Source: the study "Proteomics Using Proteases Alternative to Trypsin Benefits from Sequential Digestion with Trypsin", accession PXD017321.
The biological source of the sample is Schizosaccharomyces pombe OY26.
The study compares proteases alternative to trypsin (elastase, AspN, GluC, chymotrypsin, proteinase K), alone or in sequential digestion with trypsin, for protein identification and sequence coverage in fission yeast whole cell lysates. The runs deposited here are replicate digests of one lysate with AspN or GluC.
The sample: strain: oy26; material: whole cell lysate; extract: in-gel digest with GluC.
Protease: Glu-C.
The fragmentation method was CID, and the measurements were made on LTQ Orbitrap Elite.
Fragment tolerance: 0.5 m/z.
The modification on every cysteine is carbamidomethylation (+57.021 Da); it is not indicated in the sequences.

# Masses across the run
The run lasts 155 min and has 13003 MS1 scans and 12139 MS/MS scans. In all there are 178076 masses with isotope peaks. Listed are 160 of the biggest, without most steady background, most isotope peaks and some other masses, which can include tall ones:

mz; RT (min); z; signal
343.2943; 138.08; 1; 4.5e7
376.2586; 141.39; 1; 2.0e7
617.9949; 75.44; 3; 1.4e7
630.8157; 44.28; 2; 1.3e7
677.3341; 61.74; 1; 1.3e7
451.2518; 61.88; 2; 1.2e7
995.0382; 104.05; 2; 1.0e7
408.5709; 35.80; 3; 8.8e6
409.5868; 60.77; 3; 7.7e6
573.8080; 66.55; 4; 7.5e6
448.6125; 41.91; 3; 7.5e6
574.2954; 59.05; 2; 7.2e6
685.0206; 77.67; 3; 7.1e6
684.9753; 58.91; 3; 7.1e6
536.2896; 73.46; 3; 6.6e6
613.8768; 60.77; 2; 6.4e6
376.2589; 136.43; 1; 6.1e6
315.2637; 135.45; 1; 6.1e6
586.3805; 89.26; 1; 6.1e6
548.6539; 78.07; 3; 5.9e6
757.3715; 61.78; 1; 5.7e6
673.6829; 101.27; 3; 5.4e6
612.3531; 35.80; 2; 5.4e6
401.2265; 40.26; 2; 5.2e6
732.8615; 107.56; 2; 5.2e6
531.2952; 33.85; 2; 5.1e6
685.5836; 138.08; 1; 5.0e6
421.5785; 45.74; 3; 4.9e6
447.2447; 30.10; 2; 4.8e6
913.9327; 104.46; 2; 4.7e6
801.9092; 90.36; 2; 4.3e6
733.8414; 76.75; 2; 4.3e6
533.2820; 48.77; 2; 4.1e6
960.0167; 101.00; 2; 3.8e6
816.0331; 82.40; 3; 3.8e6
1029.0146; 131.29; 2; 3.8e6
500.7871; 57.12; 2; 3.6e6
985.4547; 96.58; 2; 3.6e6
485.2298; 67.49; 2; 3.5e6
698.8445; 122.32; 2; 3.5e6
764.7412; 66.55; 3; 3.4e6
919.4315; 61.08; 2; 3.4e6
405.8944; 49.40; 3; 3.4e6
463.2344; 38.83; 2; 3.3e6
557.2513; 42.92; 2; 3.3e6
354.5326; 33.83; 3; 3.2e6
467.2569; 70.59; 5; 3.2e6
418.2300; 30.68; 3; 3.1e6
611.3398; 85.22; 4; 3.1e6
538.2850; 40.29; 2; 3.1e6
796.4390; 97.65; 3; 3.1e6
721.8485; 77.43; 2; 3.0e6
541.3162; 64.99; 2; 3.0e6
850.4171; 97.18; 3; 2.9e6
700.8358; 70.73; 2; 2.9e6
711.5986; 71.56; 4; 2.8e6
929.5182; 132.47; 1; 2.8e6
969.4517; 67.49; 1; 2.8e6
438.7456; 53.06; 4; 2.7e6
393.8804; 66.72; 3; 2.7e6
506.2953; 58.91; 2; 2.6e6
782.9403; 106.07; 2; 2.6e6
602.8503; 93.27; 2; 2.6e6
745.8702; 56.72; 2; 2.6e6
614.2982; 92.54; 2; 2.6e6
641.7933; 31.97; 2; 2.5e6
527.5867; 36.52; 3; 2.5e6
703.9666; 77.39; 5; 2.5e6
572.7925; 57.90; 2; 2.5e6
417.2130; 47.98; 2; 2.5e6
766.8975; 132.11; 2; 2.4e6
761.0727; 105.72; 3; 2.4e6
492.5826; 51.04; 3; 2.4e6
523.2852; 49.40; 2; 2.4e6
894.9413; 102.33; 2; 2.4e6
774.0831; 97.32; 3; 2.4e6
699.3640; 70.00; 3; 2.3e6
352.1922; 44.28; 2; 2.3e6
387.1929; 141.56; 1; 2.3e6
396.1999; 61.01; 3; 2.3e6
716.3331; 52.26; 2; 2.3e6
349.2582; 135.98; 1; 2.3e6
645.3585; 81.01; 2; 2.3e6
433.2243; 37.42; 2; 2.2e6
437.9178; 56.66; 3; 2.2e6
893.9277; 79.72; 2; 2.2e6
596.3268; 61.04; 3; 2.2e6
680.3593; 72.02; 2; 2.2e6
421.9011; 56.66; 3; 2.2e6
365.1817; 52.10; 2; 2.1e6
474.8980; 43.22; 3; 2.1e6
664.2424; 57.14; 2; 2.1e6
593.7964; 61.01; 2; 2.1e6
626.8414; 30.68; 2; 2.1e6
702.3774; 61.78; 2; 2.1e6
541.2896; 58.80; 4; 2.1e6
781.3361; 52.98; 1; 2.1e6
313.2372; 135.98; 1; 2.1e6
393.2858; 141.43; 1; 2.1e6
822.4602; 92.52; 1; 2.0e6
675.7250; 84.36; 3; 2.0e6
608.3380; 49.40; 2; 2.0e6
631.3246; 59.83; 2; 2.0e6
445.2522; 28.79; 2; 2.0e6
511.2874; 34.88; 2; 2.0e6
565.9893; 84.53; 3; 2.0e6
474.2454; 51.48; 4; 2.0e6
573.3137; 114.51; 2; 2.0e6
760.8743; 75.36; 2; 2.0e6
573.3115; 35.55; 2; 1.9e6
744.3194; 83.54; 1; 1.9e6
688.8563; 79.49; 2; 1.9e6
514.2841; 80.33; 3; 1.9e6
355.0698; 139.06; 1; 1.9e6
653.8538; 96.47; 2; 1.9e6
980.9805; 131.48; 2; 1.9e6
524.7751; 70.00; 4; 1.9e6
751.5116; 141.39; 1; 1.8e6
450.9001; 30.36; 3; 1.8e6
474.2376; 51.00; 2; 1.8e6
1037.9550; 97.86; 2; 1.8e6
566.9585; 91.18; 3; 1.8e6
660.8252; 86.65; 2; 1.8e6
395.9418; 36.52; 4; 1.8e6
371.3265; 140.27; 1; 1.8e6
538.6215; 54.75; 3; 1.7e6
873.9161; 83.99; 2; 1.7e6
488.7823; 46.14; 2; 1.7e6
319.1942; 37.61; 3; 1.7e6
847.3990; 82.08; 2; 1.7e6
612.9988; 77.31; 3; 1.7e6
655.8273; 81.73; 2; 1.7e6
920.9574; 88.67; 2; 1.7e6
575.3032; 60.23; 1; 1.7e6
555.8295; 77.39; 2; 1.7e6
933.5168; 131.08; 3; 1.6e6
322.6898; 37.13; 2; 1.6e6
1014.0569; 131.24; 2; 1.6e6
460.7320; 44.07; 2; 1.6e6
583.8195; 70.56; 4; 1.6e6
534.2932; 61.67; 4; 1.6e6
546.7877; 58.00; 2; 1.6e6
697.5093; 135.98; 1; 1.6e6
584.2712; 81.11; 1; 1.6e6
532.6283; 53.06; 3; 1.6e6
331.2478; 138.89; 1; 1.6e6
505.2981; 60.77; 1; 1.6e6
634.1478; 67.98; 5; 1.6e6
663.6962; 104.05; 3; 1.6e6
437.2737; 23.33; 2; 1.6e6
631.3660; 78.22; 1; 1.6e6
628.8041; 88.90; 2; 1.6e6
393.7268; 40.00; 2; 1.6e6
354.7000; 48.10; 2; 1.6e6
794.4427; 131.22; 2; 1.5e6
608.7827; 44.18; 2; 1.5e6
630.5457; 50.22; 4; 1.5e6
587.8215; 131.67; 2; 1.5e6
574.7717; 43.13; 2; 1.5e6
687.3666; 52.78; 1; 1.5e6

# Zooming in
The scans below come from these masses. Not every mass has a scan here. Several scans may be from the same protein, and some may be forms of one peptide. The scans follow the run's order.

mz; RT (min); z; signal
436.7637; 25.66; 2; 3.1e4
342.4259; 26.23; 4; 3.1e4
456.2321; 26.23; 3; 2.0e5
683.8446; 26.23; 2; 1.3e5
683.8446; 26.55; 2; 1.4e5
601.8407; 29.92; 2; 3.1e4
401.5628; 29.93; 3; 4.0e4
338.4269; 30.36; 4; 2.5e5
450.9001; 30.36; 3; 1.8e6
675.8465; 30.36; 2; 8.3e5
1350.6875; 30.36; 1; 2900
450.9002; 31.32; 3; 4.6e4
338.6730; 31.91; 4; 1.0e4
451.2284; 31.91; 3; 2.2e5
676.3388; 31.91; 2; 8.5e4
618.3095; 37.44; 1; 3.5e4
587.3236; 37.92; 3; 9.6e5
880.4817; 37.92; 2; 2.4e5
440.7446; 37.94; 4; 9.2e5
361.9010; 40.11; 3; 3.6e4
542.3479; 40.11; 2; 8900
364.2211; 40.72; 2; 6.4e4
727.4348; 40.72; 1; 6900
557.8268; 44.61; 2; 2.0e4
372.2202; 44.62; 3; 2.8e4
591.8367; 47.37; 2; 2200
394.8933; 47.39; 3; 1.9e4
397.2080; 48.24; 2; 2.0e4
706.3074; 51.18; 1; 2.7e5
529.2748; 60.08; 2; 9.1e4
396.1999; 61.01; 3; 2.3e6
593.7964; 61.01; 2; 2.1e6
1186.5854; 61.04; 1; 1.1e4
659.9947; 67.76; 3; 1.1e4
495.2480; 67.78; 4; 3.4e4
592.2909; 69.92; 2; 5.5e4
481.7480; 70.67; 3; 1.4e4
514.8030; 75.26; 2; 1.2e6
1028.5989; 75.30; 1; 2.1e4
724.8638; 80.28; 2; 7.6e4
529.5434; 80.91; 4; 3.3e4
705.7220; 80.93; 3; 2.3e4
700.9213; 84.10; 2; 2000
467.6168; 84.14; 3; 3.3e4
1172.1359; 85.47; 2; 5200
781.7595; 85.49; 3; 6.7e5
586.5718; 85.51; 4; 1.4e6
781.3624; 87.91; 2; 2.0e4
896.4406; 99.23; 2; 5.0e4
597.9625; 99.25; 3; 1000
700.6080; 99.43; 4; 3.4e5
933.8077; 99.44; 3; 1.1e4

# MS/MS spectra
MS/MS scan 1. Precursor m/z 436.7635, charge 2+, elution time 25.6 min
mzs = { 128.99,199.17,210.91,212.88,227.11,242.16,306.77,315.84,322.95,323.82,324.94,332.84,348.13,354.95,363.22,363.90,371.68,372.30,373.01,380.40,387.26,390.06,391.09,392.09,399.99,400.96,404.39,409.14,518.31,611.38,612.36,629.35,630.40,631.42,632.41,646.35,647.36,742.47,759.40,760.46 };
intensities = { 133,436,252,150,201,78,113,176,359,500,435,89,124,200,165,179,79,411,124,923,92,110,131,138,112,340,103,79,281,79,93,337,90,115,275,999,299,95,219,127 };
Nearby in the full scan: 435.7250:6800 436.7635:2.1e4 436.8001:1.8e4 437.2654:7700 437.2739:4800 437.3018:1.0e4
Identified fragments: 199.17 a2 | 227.11 b2 | 242.16 b4(2+) | 323.82 y5(2+) | 363.22 b6(2+) | 380.40 y6(2+) | 390.06 y3 | 518.31 y4 | 611.38 b5 | 646.35 y5 | 647.36 y5+i | 759.40 y6 | 760.46 y6+i
Assignment: ILKKQNE, 95%

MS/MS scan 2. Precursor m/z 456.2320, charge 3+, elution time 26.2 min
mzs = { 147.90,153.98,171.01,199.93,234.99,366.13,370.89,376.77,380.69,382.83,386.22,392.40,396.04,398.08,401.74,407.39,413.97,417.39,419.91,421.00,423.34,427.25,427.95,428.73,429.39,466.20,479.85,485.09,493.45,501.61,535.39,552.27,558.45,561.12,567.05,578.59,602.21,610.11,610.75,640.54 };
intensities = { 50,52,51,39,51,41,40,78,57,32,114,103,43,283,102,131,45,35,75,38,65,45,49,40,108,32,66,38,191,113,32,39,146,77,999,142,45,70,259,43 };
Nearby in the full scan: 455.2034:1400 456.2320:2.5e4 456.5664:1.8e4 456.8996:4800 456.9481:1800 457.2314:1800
Identified fragments: 234.99 b2 | 382.83 b7(2+) | 401.74 y7(2+) | 407.39 b11(3+) | 501.61 y9(2+) | 567.05 y10(2+) | 610.75 b11(2+) | 640.54 y11(2+)
Assignment: SM(ox)MAKAKKNNVE, 95%

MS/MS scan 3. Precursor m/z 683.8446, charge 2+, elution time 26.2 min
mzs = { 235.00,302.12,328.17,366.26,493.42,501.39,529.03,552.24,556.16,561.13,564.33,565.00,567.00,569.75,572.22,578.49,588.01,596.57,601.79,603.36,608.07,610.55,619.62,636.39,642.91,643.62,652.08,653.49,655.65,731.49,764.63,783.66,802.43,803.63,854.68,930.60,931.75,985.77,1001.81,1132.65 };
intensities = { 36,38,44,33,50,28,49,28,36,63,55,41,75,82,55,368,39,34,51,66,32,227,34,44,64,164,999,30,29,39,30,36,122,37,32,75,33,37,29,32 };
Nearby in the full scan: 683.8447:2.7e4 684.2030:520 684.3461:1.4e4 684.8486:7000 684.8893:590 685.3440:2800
The same neutral mass as scan 2, at another charge and at about the same time. The peaks in common include scan 2's b2, b11(2+), y9(2+) and y10(2+).
Identified fragments: 235.00 b2 | 501.39 y9(2+) | 567.00 y10(2+) | 603.36 y5 | 610.55 b11(2+) | 636.39 b6 | 731.49 y6 | 802.43 y7 | 930.60 y8 | 931.75 y8+i | 1132.65 y10
Assignment: SM(ox)MAKAKKNNVE, 98%

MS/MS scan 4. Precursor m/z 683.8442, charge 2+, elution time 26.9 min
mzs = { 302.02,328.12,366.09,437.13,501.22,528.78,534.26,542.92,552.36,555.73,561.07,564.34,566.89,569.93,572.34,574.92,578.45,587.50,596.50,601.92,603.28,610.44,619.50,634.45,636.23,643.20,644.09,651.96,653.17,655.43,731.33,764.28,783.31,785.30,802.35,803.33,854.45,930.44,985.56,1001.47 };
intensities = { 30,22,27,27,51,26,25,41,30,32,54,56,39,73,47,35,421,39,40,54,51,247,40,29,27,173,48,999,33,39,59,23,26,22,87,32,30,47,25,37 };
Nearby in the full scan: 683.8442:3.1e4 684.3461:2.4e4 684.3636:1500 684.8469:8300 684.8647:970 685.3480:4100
Same precursor as scan 3. A modification may sit on another residue here, which would move the fragments between the two sites. Shared peaks include that scan's b6, b11(2+), y5, y6, y7, y8 and y9(2+).
Identified fragments: 366.09 b3 | 437.13 b4 | 501.22 y9(2+) | 603.28 y5 | 610.44 b11(2+) | 636.23 b6 | 731.33 y6 | 764.28 b7 | 785.30 y7-NH3 | 802.35 y7 | 803.33 y7+i | 930.44 y8 | 1001.47 y9
Assignment: SMM(ox)AKAKKNNVE, 55% / SM(ox)MAKAKKNNVE, 40%

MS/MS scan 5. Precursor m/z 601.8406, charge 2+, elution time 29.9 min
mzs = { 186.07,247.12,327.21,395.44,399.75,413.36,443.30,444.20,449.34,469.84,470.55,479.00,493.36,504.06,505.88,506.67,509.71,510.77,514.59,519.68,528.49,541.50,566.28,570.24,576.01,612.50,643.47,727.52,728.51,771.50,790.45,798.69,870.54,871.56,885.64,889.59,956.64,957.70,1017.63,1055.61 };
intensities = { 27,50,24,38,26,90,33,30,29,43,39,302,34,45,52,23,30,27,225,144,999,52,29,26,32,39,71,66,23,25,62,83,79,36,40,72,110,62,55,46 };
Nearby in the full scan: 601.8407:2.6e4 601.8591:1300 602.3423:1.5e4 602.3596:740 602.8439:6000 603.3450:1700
Identified fragments: 186.07 b2 | 247.12 y2 | 395.44 b4-H2O | 413.36 b4 | 479.00 b10(2+) | 528.49 b11(2+) | 541.50 b5 | 612.50 b6 | 727.52 b7 | 728.51 b7+i | 790.45 y8 | 798.69 b8 | 885.64 b9 | 889.59 y9 | 956.64 b10 | 957.70 b10+i | 1017.63 y10 | 1055.61 b11
Assignment: GKKVKADASAVE, 99%

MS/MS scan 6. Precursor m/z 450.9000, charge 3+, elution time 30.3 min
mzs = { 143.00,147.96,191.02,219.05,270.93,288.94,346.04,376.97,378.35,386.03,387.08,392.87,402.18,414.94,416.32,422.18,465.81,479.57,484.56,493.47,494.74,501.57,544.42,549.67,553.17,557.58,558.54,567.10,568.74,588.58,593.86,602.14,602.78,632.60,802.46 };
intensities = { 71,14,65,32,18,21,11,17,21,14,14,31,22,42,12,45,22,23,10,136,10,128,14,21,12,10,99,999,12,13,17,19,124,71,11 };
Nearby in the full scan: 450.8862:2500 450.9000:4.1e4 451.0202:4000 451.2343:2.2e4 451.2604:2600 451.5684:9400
Compared with scan 2, this peptide measures about 16.00 Da lighter. Recurring here: scan 2's y9(2+) and y10(2+). Moved by the same mass, divided by the ion's charge: scan 2's b2 to 219.05, b11(2+) to 602.78, y11(2+) to 632.60.
Identified fragments: 191.02 a2 | 219.05 b2 | 378.35 y10(3+) | 392.87 y7-H2O(2+) | 422.18 y11(3+) | 465.81 y8(2+) | 501.57 y9(2+) | 567.10 y10(2+) | 602.78 b11(2+) | 632.60 y11(2+)
Assignment: SMMAKAKKNNVE, 99%

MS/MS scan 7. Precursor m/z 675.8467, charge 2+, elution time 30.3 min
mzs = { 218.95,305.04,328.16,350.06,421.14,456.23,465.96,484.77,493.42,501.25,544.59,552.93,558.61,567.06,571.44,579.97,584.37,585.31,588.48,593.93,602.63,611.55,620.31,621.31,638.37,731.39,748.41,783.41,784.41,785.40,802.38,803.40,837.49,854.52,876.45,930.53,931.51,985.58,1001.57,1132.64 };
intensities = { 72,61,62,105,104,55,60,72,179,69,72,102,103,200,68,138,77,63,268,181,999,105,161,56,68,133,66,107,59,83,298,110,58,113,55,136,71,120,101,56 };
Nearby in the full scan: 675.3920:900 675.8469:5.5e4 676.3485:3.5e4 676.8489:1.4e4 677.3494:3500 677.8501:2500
The same neutral mass as scan 6, at another charge and at about the same time. The peaks in common include that scan's b2, b11(2+), y8(2+), y9(2+) and y10(2+).
Identified fragments: 218.95 b2 | 350.06 b3 | 421.14 b4 | 465.96 y8(2+) | 501.25 y9(2+) | 552.93 b10(2+) | 567.06 y10(2+) | 602.63 b11(2+) | 620.31 b6 | 621.31 b6+i | 731.39 y6 | 748.41 b7 | 785.40 y7-NH3 | 802.38 y7 | 803.40 y7+i | 876.45 b8 | 930.53 y8 | 931.51 y8+i | 1001.57 y9 | 1132.64 y10
Assignment: SMMAKAKKNNVE, 99%

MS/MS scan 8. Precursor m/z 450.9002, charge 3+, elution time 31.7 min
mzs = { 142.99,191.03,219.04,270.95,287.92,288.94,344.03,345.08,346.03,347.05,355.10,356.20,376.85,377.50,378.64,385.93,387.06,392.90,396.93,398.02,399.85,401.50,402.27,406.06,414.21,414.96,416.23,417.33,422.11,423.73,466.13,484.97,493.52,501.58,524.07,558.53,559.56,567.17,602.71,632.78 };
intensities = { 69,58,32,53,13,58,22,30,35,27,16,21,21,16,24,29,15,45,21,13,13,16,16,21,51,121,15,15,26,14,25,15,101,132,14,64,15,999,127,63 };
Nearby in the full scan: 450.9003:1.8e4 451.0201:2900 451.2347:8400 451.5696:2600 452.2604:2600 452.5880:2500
Same neutral mass as scan 7, at another charge. The peaks in common include that scan's b2, b11(2+), y9(2+) and y10(2+).
Identified fragments: 191.03 a2 | 219.04 b2 | 501.58 y9(2+) | 567.17 y10(2+) | 602.71 b11(2+)
Assignment: SMMAKAKKNNVE, 99%

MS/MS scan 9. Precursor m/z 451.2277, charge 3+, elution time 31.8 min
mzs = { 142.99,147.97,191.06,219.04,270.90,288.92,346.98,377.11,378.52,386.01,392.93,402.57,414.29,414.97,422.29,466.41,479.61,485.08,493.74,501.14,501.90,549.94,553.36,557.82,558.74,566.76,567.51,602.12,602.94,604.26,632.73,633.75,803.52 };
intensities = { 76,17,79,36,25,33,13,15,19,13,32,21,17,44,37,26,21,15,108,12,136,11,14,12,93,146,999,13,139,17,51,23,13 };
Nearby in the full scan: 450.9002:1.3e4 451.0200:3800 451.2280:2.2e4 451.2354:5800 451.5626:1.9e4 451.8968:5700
Against scan 7, the neutral mass is about 0.98 Da heavier. The peaks in common include scan 7's b2, b11(2+), y8(2+) and y10(2+).
Identified fragments: 191.06 a2 | 219.04 b2 | 422.29 y11(3+) | 466.41 y8(2+) | 493.74 y9-NH3(2+) | 501.90 y9(2+) | 558.74 y10-NH3(2+) or y10-H2O(2+) | 567.51 y10(2+) | 602.94 b11(2+) | 632.73 y11(2+)
Assignment: SMMAKAKKN(deam)NVE, 55% / SMMAKAKKNN(deam)VE, 45%

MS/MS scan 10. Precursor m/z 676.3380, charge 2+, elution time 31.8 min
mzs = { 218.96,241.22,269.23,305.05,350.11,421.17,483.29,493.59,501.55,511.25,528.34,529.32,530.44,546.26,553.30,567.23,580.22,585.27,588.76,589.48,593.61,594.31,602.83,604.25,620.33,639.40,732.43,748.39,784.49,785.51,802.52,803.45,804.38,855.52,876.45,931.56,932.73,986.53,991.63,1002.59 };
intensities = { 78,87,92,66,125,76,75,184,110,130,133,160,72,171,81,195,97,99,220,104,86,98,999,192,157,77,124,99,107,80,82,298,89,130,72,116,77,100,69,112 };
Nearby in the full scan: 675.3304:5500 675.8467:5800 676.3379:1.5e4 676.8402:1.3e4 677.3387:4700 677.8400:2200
Against scan 7, this peptide measures about 0.98 Da heavier. Recurring here: that scan's b2, b3, b4, b6, b7, b8, b10(2+) and b11(2+).
Identified fragments: 218.96 b2 | 350.11 b3 | 421.17 b4 | 553.30 b10(2+) | 602.83 b11(2+) | 604.25 y5 | 620.33 b6 | 732.43 y6 | 748.39 b7 | 803.45 y7 | 804.38 y7+i | 876.45 b8 | 931.56 y8 | 932.73 y8+i | 991.63 b9 | 1002.59 y9
Assignment: SMMAKAKKN(deam)NVE, 85% / SMMAKAKKNN(deam)VE, 15%

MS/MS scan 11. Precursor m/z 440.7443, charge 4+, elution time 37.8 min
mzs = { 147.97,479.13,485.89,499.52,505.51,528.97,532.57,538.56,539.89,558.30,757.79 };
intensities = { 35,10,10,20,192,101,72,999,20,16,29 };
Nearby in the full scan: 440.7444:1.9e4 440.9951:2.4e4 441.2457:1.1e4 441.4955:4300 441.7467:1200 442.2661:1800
Identified fragments: 147.97 y1 | 505.51 b16(3+) | 538.56 b17(3+) | 558.30 b6 | 757.79 b16(2+)
Assignment: GSAKVDGKKVKADASAVE, 60% / something else, 40%

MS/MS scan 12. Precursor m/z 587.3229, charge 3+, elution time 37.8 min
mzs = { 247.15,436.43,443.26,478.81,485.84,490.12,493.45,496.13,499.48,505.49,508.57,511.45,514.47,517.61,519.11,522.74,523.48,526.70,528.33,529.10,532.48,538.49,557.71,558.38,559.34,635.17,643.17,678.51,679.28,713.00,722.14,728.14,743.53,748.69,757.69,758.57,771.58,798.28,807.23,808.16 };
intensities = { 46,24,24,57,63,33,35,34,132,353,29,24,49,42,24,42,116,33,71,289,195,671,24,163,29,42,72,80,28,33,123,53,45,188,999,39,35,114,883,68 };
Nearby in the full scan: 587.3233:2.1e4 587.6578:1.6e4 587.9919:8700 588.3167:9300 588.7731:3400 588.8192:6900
Relative to scan 5, this peptide measures about 557.28 Da heavier. Recurring here: scan 5's y2. Moved by the same mass, divided by the ion's charge: that scan's b2 to 743.53 (b8 here), b10(2+) to 757.69 (b16(2+) here), b11(2+) to 807.23 (b17(2+) here).
Identified fragments: 247.15 y2 | 443.26 b5 | 485.84 b10(2+) | 505.49 b16(3+) | 538.49 b17(3+) | 558.38 b6 | 559.34 b6+i | 643.17 b13(2+) | 678.51 b14(2+) | 722.14 b15(2+) | 743.53 b8 | 748.69 b16-H2O(2+) | 757.69 b16(2+) | 798.28 b17-H2O(2+) | 807.23 b17(2+)
Assignment: GSAKVDGKKVKADASAVE, 99%

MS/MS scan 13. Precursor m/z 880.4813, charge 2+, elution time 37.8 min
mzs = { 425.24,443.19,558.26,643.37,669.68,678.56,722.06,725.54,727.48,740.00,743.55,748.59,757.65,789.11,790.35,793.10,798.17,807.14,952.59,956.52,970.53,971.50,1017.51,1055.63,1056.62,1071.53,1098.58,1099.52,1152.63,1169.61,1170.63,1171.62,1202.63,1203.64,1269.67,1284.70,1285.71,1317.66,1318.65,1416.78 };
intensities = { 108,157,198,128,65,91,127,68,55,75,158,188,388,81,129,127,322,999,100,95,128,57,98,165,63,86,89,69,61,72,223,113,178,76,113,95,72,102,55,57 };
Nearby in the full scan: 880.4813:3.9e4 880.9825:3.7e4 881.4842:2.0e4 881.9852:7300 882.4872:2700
Same neutral mass as scan 12, in a different charge state and at about the same time. Recurring here: scan 12's b5, b6, b8, b14(2+), b15(2+), b16(2+) and b17(2+).
Identified fragments: 425.24 b5-H2O | 443.19 b5 | 558.26 b6 | 678.56 b14(2+) | 722.06 b15(2+) | 725.54 b8-H2O | 743.55 b8 | 757.65 b16(2+) | 790.35 y8 | 798.17 b17-H2O(2+) | 807.14 b17(2+) | 952.59 b10-H2O | 970.53 b10 | 971.50 b10+i | 1017.51 y10 | 1098.58 b11 | 1099.52 b11+i | 1152.63 b12-NH3 | 1169.61 b12 | 1202.63 y12 | 1203.64 y12+i | 1284.70 b13 | 1285.71 b13+i | 1317.66 y13 | 1318.65 y13+i | 1416.78 y14
Assignment: GSAKVDGKKVKADASAVE, 99%

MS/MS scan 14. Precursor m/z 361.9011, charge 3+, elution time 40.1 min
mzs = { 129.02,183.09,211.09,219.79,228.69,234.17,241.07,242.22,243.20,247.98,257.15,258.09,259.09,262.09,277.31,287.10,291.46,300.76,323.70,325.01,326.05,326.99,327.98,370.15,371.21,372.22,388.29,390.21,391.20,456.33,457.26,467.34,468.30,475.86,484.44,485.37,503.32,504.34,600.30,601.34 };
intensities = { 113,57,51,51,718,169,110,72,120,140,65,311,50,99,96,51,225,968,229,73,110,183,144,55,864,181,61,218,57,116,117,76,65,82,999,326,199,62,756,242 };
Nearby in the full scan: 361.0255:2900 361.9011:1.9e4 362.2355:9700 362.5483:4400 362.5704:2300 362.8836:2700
Identified fragments: 241.07 b2-NH3 | 258.09 b2 | 262.09 y2 | 300.76 y5(2+) | 371.21 b3 | 390.21 y3 | 391.20 y3+i | 475.86 b8(2+) | 484.44 b4 | 485.37 b4+i | 503.32 y4 | 504.34 y4+i | 600.30 y5 | 601.34 y5+i
Assignment: TRIIPLKKD, 99%

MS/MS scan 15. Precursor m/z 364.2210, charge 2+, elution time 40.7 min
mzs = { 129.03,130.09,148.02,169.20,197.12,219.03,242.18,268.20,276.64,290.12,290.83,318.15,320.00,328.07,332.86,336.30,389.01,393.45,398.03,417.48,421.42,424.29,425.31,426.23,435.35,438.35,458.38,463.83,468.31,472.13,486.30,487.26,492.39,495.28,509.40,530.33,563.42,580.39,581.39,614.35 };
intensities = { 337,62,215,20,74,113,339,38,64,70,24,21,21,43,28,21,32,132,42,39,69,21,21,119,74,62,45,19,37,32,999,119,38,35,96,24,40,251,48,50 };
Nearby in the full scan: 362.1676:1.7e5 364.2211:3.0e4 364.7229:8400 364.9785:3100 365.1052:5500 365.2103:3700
Identified fragments: 148.02 y1 | 219.03 y2 | 242.18 b2 | 290.12 y3 | 438.35 b4 | 468.31 y5-H2O | 486.30 y5 | 487.26 y5+i | 492.39 b5-NH3 | 509.40 b5 | 563.42 b6-NH3 | 580.39 b6 | 581.39 b6+i | 614.35 y6
Assignment: LKPVAAE, 99%

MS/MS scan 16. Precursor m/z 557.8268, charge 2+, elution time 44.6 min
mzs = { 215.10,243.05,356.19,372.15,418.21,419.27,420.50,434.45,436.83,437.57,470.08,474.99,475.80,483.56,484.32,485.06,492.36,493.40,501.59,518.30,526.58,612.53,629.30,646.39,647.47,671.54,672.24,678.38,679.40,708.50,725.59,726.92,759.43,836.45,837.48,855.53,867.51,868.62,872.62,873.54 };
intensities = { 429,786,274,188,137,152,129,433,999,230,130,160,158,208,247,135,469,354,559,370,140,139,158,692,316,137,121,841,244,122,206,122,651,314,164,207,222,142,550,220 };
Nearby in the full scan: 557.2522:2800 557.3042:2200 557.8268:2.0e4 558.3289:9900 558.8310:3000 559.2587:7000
Against scan 1, this peptide measures about 242.13 Da heavier. The peaks in common include that scan's y4, y5 and y6. Moved by the same mass, divided by the ion's charge: scan 1's y6(2+) to 501.59 (y8(2+) here).
Identified fragments: 215.10 a2 | 243.05 b2 | 356.19 b3 | 372.15 y3-H2O | 436.83 y7(2+) | 501.59 y8(2+) | 518.30 y4 | 629.30 y5-NH3 | 646.39 y5 | 647.47 y5+i | 708.50 b6-NH3 | 725.59 b6 | 759.43 y6 | 855.53 y7-NH3 | 872.62 y7 | 873.54 y7+i
Assignment: IEILKKQNE, 99%

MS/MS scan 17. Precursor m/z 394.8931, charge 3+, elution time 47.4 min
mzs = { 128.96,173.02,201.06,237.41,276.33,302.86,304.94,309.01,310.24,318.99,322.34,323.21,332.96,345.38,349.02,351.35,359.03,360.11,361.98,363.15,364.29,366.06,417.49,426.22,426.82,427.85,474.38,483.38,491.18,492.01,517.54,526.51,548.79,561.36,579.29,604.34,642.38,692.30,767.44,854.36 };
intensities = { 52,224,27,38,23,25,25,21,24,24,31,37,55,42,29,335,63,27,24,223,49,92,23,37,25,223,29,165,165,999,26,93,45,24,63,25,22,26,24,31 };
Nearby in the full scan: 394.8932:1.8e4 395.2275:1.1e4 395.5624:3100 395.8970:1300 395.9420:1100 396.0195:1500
Identified fragments: 173.02 a2 | 201.06 b2 | 302.86 y5(2+) | 363.15 y3 | 364.29 y3+i | 366.06 y9(3+) | 427.85 y7(2+) | 491.18 y4 | 492.01 y8(2+) | 579.29 b5 | 604.34 y5 | 692.30 b6 | 767.44 y6 | 854.36 y7
Assignment: SLKSYIKGRM, 99%

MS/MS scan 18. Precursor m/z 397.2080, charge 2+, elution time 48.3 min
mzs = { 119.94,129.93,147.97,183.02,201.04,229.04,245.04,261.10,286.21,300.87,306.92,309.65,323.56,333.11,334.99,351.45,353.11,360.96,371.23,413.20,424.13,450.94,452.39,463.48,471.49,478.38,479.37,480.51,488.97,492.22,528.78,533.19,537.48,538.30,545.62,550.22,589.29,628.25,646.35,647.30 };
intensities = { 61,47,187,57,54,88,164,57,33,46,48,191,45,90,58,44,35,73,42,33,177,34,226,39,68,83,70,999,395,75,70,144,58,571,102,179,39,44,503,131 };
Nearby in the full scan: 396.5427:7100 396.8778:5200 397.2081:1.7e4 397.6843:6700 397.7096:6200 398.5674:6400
Identified fragments: 129.93 y1-H2O | 147.97 y1 | 261.10 y2 | 333.11 b3 | 533.19 b5 | 589.29 y5 | 646.35 y6 | 647.30 y6+i
Assignment: FGKAEIE, 40% / KFGEAIE, 25% / something else, 35%

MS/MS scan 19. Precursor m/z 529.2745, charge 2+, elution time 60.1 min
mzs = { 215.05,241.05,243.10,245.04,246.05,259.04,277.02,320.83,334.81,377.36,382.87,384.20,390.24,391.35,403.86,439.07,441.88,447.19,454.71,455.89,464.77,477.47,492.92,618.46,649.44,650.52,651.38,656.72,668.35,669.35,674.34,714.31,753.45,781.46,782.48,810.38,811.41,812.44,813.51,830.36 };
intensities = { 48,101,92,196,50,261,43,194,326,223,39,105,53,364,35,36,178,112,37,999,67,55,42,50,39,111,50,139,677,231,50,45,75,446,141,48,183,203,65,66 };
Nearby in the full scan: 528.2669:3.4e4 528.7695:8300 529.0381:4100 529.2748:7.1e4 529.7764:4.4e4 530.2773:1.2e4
Identified fragments: 259.04 y2-H2O | 277.02 y2 | 334.81 b5(2+) | 384.20 b3 | 390.24 y3 | 391.35 b6(2+) | 455.89 b7(2+) | 650.52 b5-H2O | 668.35 b5 | 669.35 b5+i | 674.34 y5 | 753.45 a6 | 781.46 b6 | 782.48 b6+i | 812.44 y6-H2O | 830.36 y6
Assignment: NLRFHIEE, 99%

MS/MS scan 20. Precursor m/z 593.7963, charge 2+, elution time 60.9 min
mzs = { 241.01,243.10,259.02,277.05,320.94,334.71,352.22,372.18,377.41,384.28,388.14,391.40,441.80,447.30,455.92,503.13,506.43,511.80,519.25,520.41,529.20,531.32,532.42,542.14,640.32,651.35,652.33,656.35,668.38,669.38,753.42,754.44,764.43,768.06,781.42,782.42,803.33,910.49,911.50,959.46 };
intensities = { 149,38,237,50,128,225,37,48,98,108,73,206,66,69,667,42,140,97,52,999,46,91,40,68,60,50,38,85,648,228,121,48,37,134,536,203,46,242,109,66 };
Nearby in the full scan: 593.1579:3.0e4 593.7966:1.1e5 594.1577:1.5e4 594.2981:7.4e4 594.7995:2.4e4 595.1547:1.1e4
Against scan 19, this peptide measures about 129.04 Da heavier. The peaks in common include scan 19's b3, b5, b5(2+), b6, b6(2+), b7(2+) and y2. Shifted by that mass: scan 19's y3 to 519.25 (y4 here), y5 to 803.33 (y6 here), y6 to 959.46 (y7 here).
Identified fragments: 259.02 y2-H2O | 277.05 y2 | 334.71 b5(2+) | 384.28 b3 | 388.14 y3-H2O | 391.40 b6(2+) | 455.92 b7(2+) | 519.25 y4 | 520.41 b8(2+) | 531.32 b4 | 532.42 b4+i | 640.32 a5 | 651.35 b5-NH3 | 656.35 y5 | 668.38 b5 | 669.38 b5+i | 753.42 a6 | 764.43 b6-NH3 | 781.42 b6 | 782.42 b6+i | 803.33 y6 | 910.49 b7 | 911.50 b7+i | 959.46 y7
Assignment: NLRFHIEEE, 99%

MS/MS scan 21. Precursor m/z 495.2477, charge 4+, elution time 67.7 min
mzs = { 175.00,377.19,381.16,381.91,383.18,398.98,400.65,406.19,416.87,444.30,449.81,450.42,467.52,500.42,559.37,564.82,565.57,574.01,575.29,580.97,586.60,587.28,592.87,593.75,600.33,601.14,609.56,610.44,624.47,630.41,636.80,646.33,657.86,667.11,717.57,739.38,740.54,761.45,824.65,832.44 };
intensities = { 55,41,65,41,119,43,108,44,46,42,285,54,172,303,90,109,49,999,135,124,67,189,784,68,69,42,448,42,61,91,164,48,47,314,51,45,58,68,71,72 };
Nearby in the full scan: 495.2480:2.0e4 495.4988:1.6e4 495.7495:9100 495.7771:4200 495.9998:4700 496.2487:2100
Identified fragments: 383.18 y10(3+) | 416.87 b8(2+) | 444.30 b4 | 449.81 y8(2+) | 500.42 y9(2+) | 564.82 y10-H2O(2+) | 574.01 y10(2+) | 575.29 b11-H2O(2+) | 592.87 y16(3+) | 609.56 y11(2+) | 636.80 y17(3+) | 646.33 b6 | 667.11 y12(2+) | 717.57 y13(2+) | 740.54 y6 | 761.45 b7 | 824.65 y15(2+) | 832.44 b8
Assignment: AMKITTDAFTSAGERHIE, 99%

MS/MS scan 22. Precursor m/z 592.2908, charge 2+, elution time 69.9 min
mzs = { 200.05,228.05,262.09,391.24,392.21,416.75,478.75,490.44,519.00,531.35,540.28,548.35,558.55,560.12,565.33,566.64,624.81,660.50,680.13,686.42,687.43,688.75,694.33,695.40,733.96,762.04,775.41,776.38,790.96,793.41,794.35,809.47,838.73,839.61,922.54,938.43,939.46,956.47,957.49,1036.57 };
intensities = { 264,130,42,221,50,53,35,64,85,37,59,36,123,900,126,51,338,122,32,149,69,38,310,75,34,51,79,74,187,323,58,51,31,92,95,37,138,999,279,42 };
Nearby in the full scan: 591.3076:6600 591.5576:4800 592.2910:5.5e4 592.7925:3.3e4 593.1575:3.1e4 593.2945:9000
Identified fragments: 200.05 a2 | 228.05 b2 | 262.09 y2 | 391.24 b3 | 478.75 y7(2+) | 490.44 b4 | 519.00 b8(2+) | 548.35 y4-NH3 | 565.33 y4 | 694.33 y5 | 695.40 y5+i | 793.41 y6 | 794.35 y6+i | 922.54 b7 | 938.43 y7-H2O | 939.46 y7-NH3 | 956.47 y7 | 957.49 y7+i | 1036.57 b8
Assignment: NIYVERFNE, 99%

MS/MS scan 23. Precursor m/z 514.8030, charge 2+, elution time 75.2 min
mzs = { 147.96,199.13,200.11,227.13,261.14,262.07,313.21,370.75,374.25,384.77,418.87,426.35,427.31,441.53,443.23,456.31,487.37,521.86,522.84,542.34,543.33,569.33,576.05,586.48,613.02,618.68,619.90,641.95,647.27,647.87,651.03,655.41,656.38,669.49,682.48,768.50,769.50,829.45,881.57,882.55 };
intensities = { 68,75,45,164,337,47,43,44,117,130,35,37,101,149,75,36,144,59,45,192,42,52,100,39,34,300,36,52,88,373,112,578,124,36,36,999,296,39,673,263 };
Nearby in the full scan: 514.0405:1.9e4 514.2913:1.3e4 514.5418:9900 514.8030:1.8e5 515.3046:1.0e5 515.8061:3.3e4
Identified fragments: 147.96 y1 | 261.14 y2 | 374.25 y3 | 384.77 b8(2+) | 426.35 b5-NH3 | 441.53 b9(2+) | 443.23 b5 | 487.37 y4 | 542.34 b6 | 543.33 b6+i | 586.48 y5 | 655.41 b7 | 656.38 b7+i | 768.50 b8 | 769.50 b8+i | 829.45 y8 | 881.57 b9 | 882.55 b9+i
Assignment: AKGGEVILLE, 99%

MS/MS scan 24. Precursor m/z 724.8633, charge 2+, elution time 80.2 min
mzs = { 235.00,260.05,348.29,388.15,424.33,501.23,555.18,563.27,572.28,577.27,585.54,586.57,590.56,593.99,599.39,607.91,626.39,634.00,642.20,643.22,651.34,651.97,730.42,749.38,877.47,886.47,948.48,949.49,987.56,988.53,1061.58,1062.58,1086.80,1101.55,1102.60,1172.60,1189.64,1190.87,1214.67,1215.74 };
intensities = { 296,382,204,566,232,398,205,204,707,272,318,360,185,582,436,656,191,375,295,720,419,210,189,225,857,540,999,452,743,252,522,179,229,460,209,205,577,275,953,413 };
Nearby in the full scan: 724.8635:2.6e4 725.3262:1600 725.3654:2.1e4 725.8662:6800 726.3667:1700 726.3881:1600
Identified fragments: 235.00 y2 | 260.05 b2 | 348.29 y3 | 388.15 b3 | 501.23 b4 | 555.18 b5-NH3 | 563.27 y5 | 572.28 b5 | 607.91 b10(2+) | 651.34 b11(2+) | 749.38 y6 | 877.47 y7 | 886.47 b7 | 948.48 y8 | 949.49 y8+i | 987.56 b8 | 988.53 b8+i | 1061.58 y9 | 1062.58 y9+i | 1101.55 b9 | 1102.60 b9+i | 1172.60 y10-NH3 | 1189.64 y10 | 1214.67 b10 | 1215.74 b10+i
Assignment: MQQIAKWTNLSE, 99%

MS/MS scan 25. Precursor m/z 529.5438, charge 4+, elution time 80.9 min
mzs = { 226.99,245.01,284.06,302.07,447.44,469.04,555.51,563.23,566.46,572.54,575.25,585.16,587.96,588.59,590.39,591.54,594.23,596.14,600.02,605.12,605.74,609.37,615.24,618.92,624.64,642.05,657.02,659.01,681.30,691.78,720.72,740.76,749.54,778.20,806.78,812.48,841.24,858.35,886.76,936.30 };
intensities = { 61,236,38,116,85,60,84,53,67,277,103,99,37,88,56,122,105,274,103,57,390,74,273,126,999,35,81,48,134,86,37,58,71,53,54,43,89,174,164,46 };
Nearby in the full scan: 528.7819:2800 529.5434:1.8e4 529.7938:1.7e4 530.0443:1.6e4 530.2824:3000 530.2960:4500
Identified fragments: 226.99 y2-H2O | 245.01 y2 | 284.06 y3-H2O | 302.07 y3 | 469.04 b9(2+) | 555.51 b5 | 572.54 b15(3+) | 594.23 b6-H2O | 624.64 b17(3+) | 657.02 b18(3+) | 720.72 b13(2+) | 778.20 b14(2+) | 858.35 b15(2+)
Assignment: LSKLLGKPVKFLDDCVGPE, 99%

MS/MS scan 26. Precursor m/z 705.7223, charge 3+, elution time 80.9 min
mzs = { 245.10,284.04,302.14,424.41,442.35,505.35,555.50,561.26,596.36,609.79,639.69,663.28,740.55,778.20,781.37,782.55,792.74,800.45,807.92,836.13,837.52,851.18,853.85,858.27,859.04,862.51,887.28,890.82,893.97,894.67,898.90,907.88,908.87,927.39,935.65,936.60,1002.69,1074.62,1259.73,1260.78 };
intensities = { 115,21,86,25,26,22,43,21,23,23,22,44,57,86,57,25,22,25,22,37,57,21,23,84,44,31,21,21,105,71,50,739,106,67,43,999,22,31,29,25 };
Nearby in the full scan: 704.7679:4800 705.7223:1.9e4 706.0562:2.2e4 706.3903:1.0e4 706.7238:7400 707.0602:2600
Same neutral mass as scan 25, at another charge and at about the same time. The peaks in common include scan 25's b5, b14(2+), b15(2+), y2 and y3.
Identified fragments: 245.10 y2 | 284.04 y3-H2O | 302.14 y3 | 442.35 b4 | 555.50 b5 | 561.26 y5 | 740.55 b7 | 778.20 b14(2+) | 781.37 y14(2+) | 858.27 b15(2+) | 893.97 y16(2+) | 907.88 b16(2+) | 936.60 b9
Assignment: LSKLLGKPVKFLDDCVGPE, 99%

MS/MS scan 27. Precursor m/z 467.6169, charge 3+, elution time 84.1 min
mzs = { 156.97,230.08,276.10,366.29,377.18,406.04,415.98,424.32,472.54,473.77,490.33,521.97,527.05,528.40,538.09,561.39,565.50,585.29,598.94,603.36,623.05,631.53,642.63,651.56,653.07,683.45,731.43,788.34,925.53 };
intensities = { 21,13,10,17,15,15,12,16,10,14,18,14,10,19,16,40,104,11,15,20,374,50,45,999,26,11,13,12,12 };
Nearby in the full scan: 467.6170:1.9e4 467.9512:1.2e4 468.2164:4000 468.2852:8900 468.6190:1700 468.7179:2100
Identified fragments: 156.97 b2 | 565.50 y10(2+) | 623.05 y11(2+) | 642.63 y12-H2O(2+) | 651.56 y12(2+) | 731.43 y6
Assignment: VGDSVLVKIITKE, 99%

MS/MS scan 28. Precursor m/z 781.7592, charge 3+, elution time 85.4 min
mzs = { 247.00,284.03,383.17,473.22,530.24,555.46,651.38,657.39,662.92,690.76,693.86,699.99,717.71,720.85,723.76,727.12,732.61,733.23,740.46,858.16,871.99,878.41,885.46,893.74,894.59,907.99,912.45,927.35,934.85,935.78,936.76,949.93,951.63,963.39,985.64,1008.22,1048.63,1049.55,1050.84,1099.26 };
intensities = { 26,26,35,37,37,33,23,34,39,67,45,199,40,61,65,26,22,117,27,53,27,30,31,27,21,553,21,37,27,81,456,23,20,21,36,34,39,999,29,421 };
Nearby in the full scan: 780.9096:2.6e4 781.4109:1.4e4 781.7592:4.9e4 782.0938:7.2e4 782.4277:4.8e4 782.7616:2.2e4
Against scan 25, this peptide measures about 228.11 Da heavier. The peaks in common include scan 25's b5. Shifted by that mass, divided by the ion's charge: scan 25's b18(3+) to 733.23 (b20(3+) here), y2 to 473.22 (y4 here), y3 to 530.24 (y5 here).
Identified fragments: 473.22 y4 | 530.24 y5 | 555.46 b5 | 662.92 b12(2+) | 699.99 b19(3+) | 733.23 b20(3+) | 740.46 b7 | 907.99 b16(2+) | 935.78 b17(2+) | 936.76 b9 | 951.63 y17(2+) | 1008.22 y18(2+) | 1049.55 b19(2+)
Assignment: LSKLLGKPVKFLDDCVGPEVE, 99%

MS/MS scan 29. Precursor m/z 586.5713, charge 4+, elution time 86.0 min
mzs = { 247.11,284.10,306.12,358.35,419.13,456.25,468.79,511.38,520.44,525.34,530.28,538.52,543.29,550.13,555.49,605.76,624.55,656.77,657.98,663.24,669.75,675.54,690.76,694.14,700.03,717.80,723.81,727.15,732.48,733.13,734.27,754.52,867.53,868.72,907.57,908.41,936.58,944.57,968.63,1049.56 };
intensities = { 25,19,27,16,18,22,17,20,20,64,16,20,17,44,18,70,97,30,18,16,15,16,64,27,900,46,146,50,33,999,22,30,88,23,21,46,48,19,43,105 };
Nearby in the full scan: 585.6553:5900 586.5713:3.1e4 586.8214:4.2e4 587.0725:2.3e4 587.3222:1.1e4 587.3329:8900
The same neutral mass as scan 28, in a different charge state. Shared peaks include that scan's b9, b16(2+), b19(2+), b19(3+) and b20(3+).
Identified fragments: 247.11 y2 | 624.55 b17(3+) | 700.03 b19(3+) | 733.13 b20(3+) | 907.57 b16(2+) | 936.58 b9 | 1049.56 b19(2+)
Assignment: LSKLLGKPVKFLDDCVGPEVE, 90%

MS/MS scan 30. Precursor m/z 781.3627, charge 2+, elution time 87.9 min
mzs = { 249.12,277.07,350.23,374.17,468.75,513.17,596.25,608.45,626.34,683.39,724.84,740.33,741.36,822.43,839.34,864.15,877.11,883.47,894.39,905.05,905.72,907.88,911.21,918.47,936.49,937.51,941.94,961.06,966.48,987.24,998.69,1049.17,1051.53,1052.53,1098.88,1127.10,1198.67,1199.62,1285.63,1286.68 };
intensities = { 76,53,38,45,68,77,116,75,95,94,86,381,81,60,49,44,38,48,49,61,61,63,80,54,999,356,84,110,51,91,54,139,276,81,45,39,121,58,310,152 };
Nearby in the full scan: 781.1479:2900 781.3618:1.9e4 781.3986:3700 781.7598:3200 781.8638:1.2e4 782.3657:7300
Identified fragments: 249.12 a2 | 277.07 b2 | 468.75 y8(2+) | 596.25 y4 | 608.45 b5-H2O | 626.34 b5 | 683.39 y5 | 724.84 y12(2+) | 740.33 y6 | 741.36 y6+i | 839.34 y7 | 918.47 y8-H2O | 936.49 y8 | 937.51 y8+i | 966.48 b9 | 1051.53 y9 | 1052.53 y9+i | 1198.67 y10 | 1199.62 y10+i | 1285.63 y11 | 1286.68 y11+i
Assignment: IYSFDPVGSYERE, 99%

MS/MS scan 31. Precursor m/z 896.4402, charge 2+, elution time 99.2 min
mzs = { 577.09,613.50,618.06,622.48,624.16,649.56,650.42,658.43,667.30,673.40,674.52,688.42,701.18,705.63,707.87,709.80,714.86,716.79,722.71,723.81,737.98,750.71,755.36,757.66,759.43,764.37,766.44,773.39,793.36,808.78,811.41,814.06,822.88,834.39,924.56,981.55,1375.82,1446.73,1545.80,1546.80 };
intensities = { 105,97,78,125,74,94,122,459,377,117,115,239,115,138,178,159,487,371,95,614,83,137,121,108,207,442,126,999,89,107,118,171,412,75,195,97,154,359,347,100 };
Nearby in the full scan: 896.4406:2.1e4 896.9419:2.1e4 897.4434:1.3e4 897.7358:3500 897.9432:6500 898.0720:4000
Identified fragments: 613.50 b6 | 688.42 b13(2+) | 723.81 b14(2+) | 773.39 b15(2+) | 793.36 y7-H2O or b8-H2O | 811.41 y7 or b8 | 822.88 b16(2+) | 924.56 b9 | 981.55 y9 or b10 | 1375.82 b13 | 1446.73 b14 | 1545.80 b15 | 1546.80 b15+i
Assignment: LSFAGHPTIGSCFAVVE, 99%

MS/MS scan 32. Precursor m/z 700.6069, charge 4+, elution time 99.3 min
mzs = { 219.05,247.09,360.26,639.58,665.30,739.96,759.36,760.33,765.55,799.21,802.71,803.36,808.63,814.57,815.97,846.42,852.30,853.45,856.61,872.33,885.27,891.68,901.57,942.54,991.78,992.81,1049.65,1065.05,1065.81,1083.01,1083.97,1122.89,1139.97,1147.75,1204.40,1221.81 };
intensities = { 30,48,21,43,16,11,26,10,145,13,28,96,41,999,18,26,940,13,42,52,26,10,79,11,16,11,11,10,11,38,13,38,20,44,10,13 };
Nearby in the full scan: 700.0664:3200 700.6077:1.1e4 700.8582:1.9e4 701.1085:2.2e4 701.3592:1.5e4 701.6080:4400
Identified fragments: 219.05 a2 | 247.09 b2 | 360.26 b3 | 1122.89 y21(2+)
Assignment: VFLPVDFVTADKFDKDAKVGSATAEE, 90%

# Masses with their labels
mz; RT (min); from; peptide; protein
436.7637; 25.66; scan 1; ILKKQNE; SPBC36B7.08c
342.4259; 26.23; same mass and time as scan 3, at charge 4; SM(ox)MAKAKKNNVE; pgk1
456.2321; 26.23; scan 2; SM(ox)MAKAKKNNVE; pgk1
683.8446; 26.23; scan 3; SM(ox)MAKAKKNNVE; pgk1
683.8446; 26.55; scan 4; SMM(ox)AKAKKNNVE (site uncertain); pgk1
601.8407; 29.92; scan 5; GKKVKADASAVE; pgk1
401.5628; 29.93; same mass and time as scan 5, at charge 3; GKKVKADASAVE; pgk1
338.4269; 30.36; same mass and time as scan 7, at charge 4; SMMAKAKKNNVE; pgk1
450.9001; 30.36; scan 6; SMMAKAKKNNVE; pgk1
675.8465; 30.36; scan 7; SMMAKAKKNNVE; pgk1
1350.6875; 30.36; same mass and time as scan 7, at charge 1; SMMAKAKKNNVE; pgk1
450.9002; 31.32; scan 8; SMMAKAKKNNVE; pgk1
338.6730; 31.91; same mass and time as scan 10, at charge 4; SMMAKAKKN(deam)NVE (site uncertain); pgk1
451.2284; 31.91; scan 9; SMMAKAKKN(deam)NVE (site uncertain); pgk1
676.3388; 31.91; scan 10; SMMAKAKKN(deam)NVE (site uncertain); pgk1
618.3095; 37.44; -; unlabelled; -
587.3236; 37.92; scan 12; GSAKVDGKKVKADASAVE; pgk1
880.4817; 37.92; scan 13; GSAKVDGKKVKADASAVE; pgk1
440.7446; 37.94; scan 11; GSAKVDGKKVKADASAVE (uncertain); pgk1, if the peptide is right
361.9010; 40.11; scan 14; TRIIPLKKD; pam1
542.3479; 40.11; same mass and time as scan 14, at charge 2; TRIIPLKKD; pam1
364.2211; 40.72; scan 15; LKPVAAE; pgk1
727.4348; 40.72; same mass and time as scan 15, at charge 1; LKPVAAE; pgk1
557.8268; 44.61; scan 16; IEILKKQNE; SPBC36B7.08c
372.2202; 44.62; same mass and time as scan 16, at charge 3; IEILKKQNE; SPBC36B7.08c
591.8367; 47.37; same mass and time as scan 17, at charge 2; SLKSYIKGRM; SPBC23E6.06c
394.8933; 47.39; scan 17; SLKSYIKGRM; SPBC23E6.06c
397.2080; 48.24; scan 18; FGKAEIE (only a guess); SPBC36B7.08c, if the peptide is right
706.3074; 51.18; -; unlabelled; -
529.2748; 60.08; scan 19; NLRFHIEE; pgk1
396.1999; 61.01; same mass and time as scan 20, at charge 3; NLRFHIEEE; pgk1
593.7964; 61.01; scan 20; NLRFHIEEE; pgk1
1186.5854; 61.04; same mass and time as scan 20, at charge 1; NLRFHIEEE; pgk1
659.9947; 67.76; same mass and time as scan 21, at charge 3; AMKITTDAFTSAGERHIE; pam1
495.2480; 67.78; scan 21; AMKITTDAFTSAGERHIE; pam1
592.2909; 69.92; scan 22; NIYVERFNE; SPBC36B7.08c
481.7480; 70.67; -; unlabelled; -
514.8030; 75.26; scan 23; AKGGEVILLE; pgk1
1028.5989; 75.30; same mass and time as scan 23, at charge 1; AKGGEVILLE; pgk1
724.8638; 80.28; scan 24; MQQIAKWTNLSE; aes1
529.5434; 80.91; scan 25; LSKLLGKPVKFLDDCVGPE; pgk1
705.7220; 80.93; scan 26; LSKLLGKPVKFLDDCVGPE; pgk1
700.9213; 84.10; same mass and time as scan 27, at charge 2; VGDSVLVKIITKE; pam1
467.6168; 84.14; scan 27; VGDSVLVKIITKE; pam1
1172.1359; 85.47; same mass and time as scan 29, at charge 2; LSKLLGKPVKFLDDCVGPEVE; pgk1
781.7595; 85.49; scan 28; LSKLLGKPVKFLDDCVGPEVE; pgk1
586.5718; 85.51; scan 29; LSKLLGKPVKFLDDCVGPEVE; pgk1
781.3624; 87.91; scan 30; IYSFDPVGSYERE; pam1
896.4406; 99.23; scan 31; LSFAGHPTIGSCFAVVE; aes1
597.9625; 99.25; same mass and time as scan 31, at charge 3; LSFAGHPTIGSCFAVVE; aes1
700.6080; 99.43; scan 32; VFLPVDFVTADKFDKDAKVGSATAEE; pgk1
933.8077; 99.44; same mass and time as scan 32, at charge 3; VFLPVDFVTADKFDKDAKVGSATAEE; pgk1

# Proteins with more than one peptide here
- Scans 1, 16 and 22: 3 peptides of Putative nucleosome assembly protein C36B7.08c (SPBC36B7.08c, Q9HGN2). These scans cover residues 22-30 and 78-86 of its 244 residues. Scan 18 may belong here too.
- Scans 2, 3, 4, 5, 6, 7, 8, 9, 10, 12, 13, 15, 19, 20, 23, 25, 26, 28, 29 and 32: 10 peptides of Phosphoglycerate kinase (pgk1, O60101). These scans cover residues 77-104, 110-146 and 265-302 of its 414 residues. Scan 11 may belong here too.
- Scans 14, 21, 27 and 30: 4 peptides of Probable proteasome subunit beta type-6 (pam1, Q9UQY2). These scans cover residues 125-137, 183-213 and 217-225 of its 225 residues.
- Scans 24 and 31: 2 peptides of Antisense-enhancing sequence 1 (aes1, Q8NIL3). These scans cover residues 36-47 and 72-88 of its 296 residues.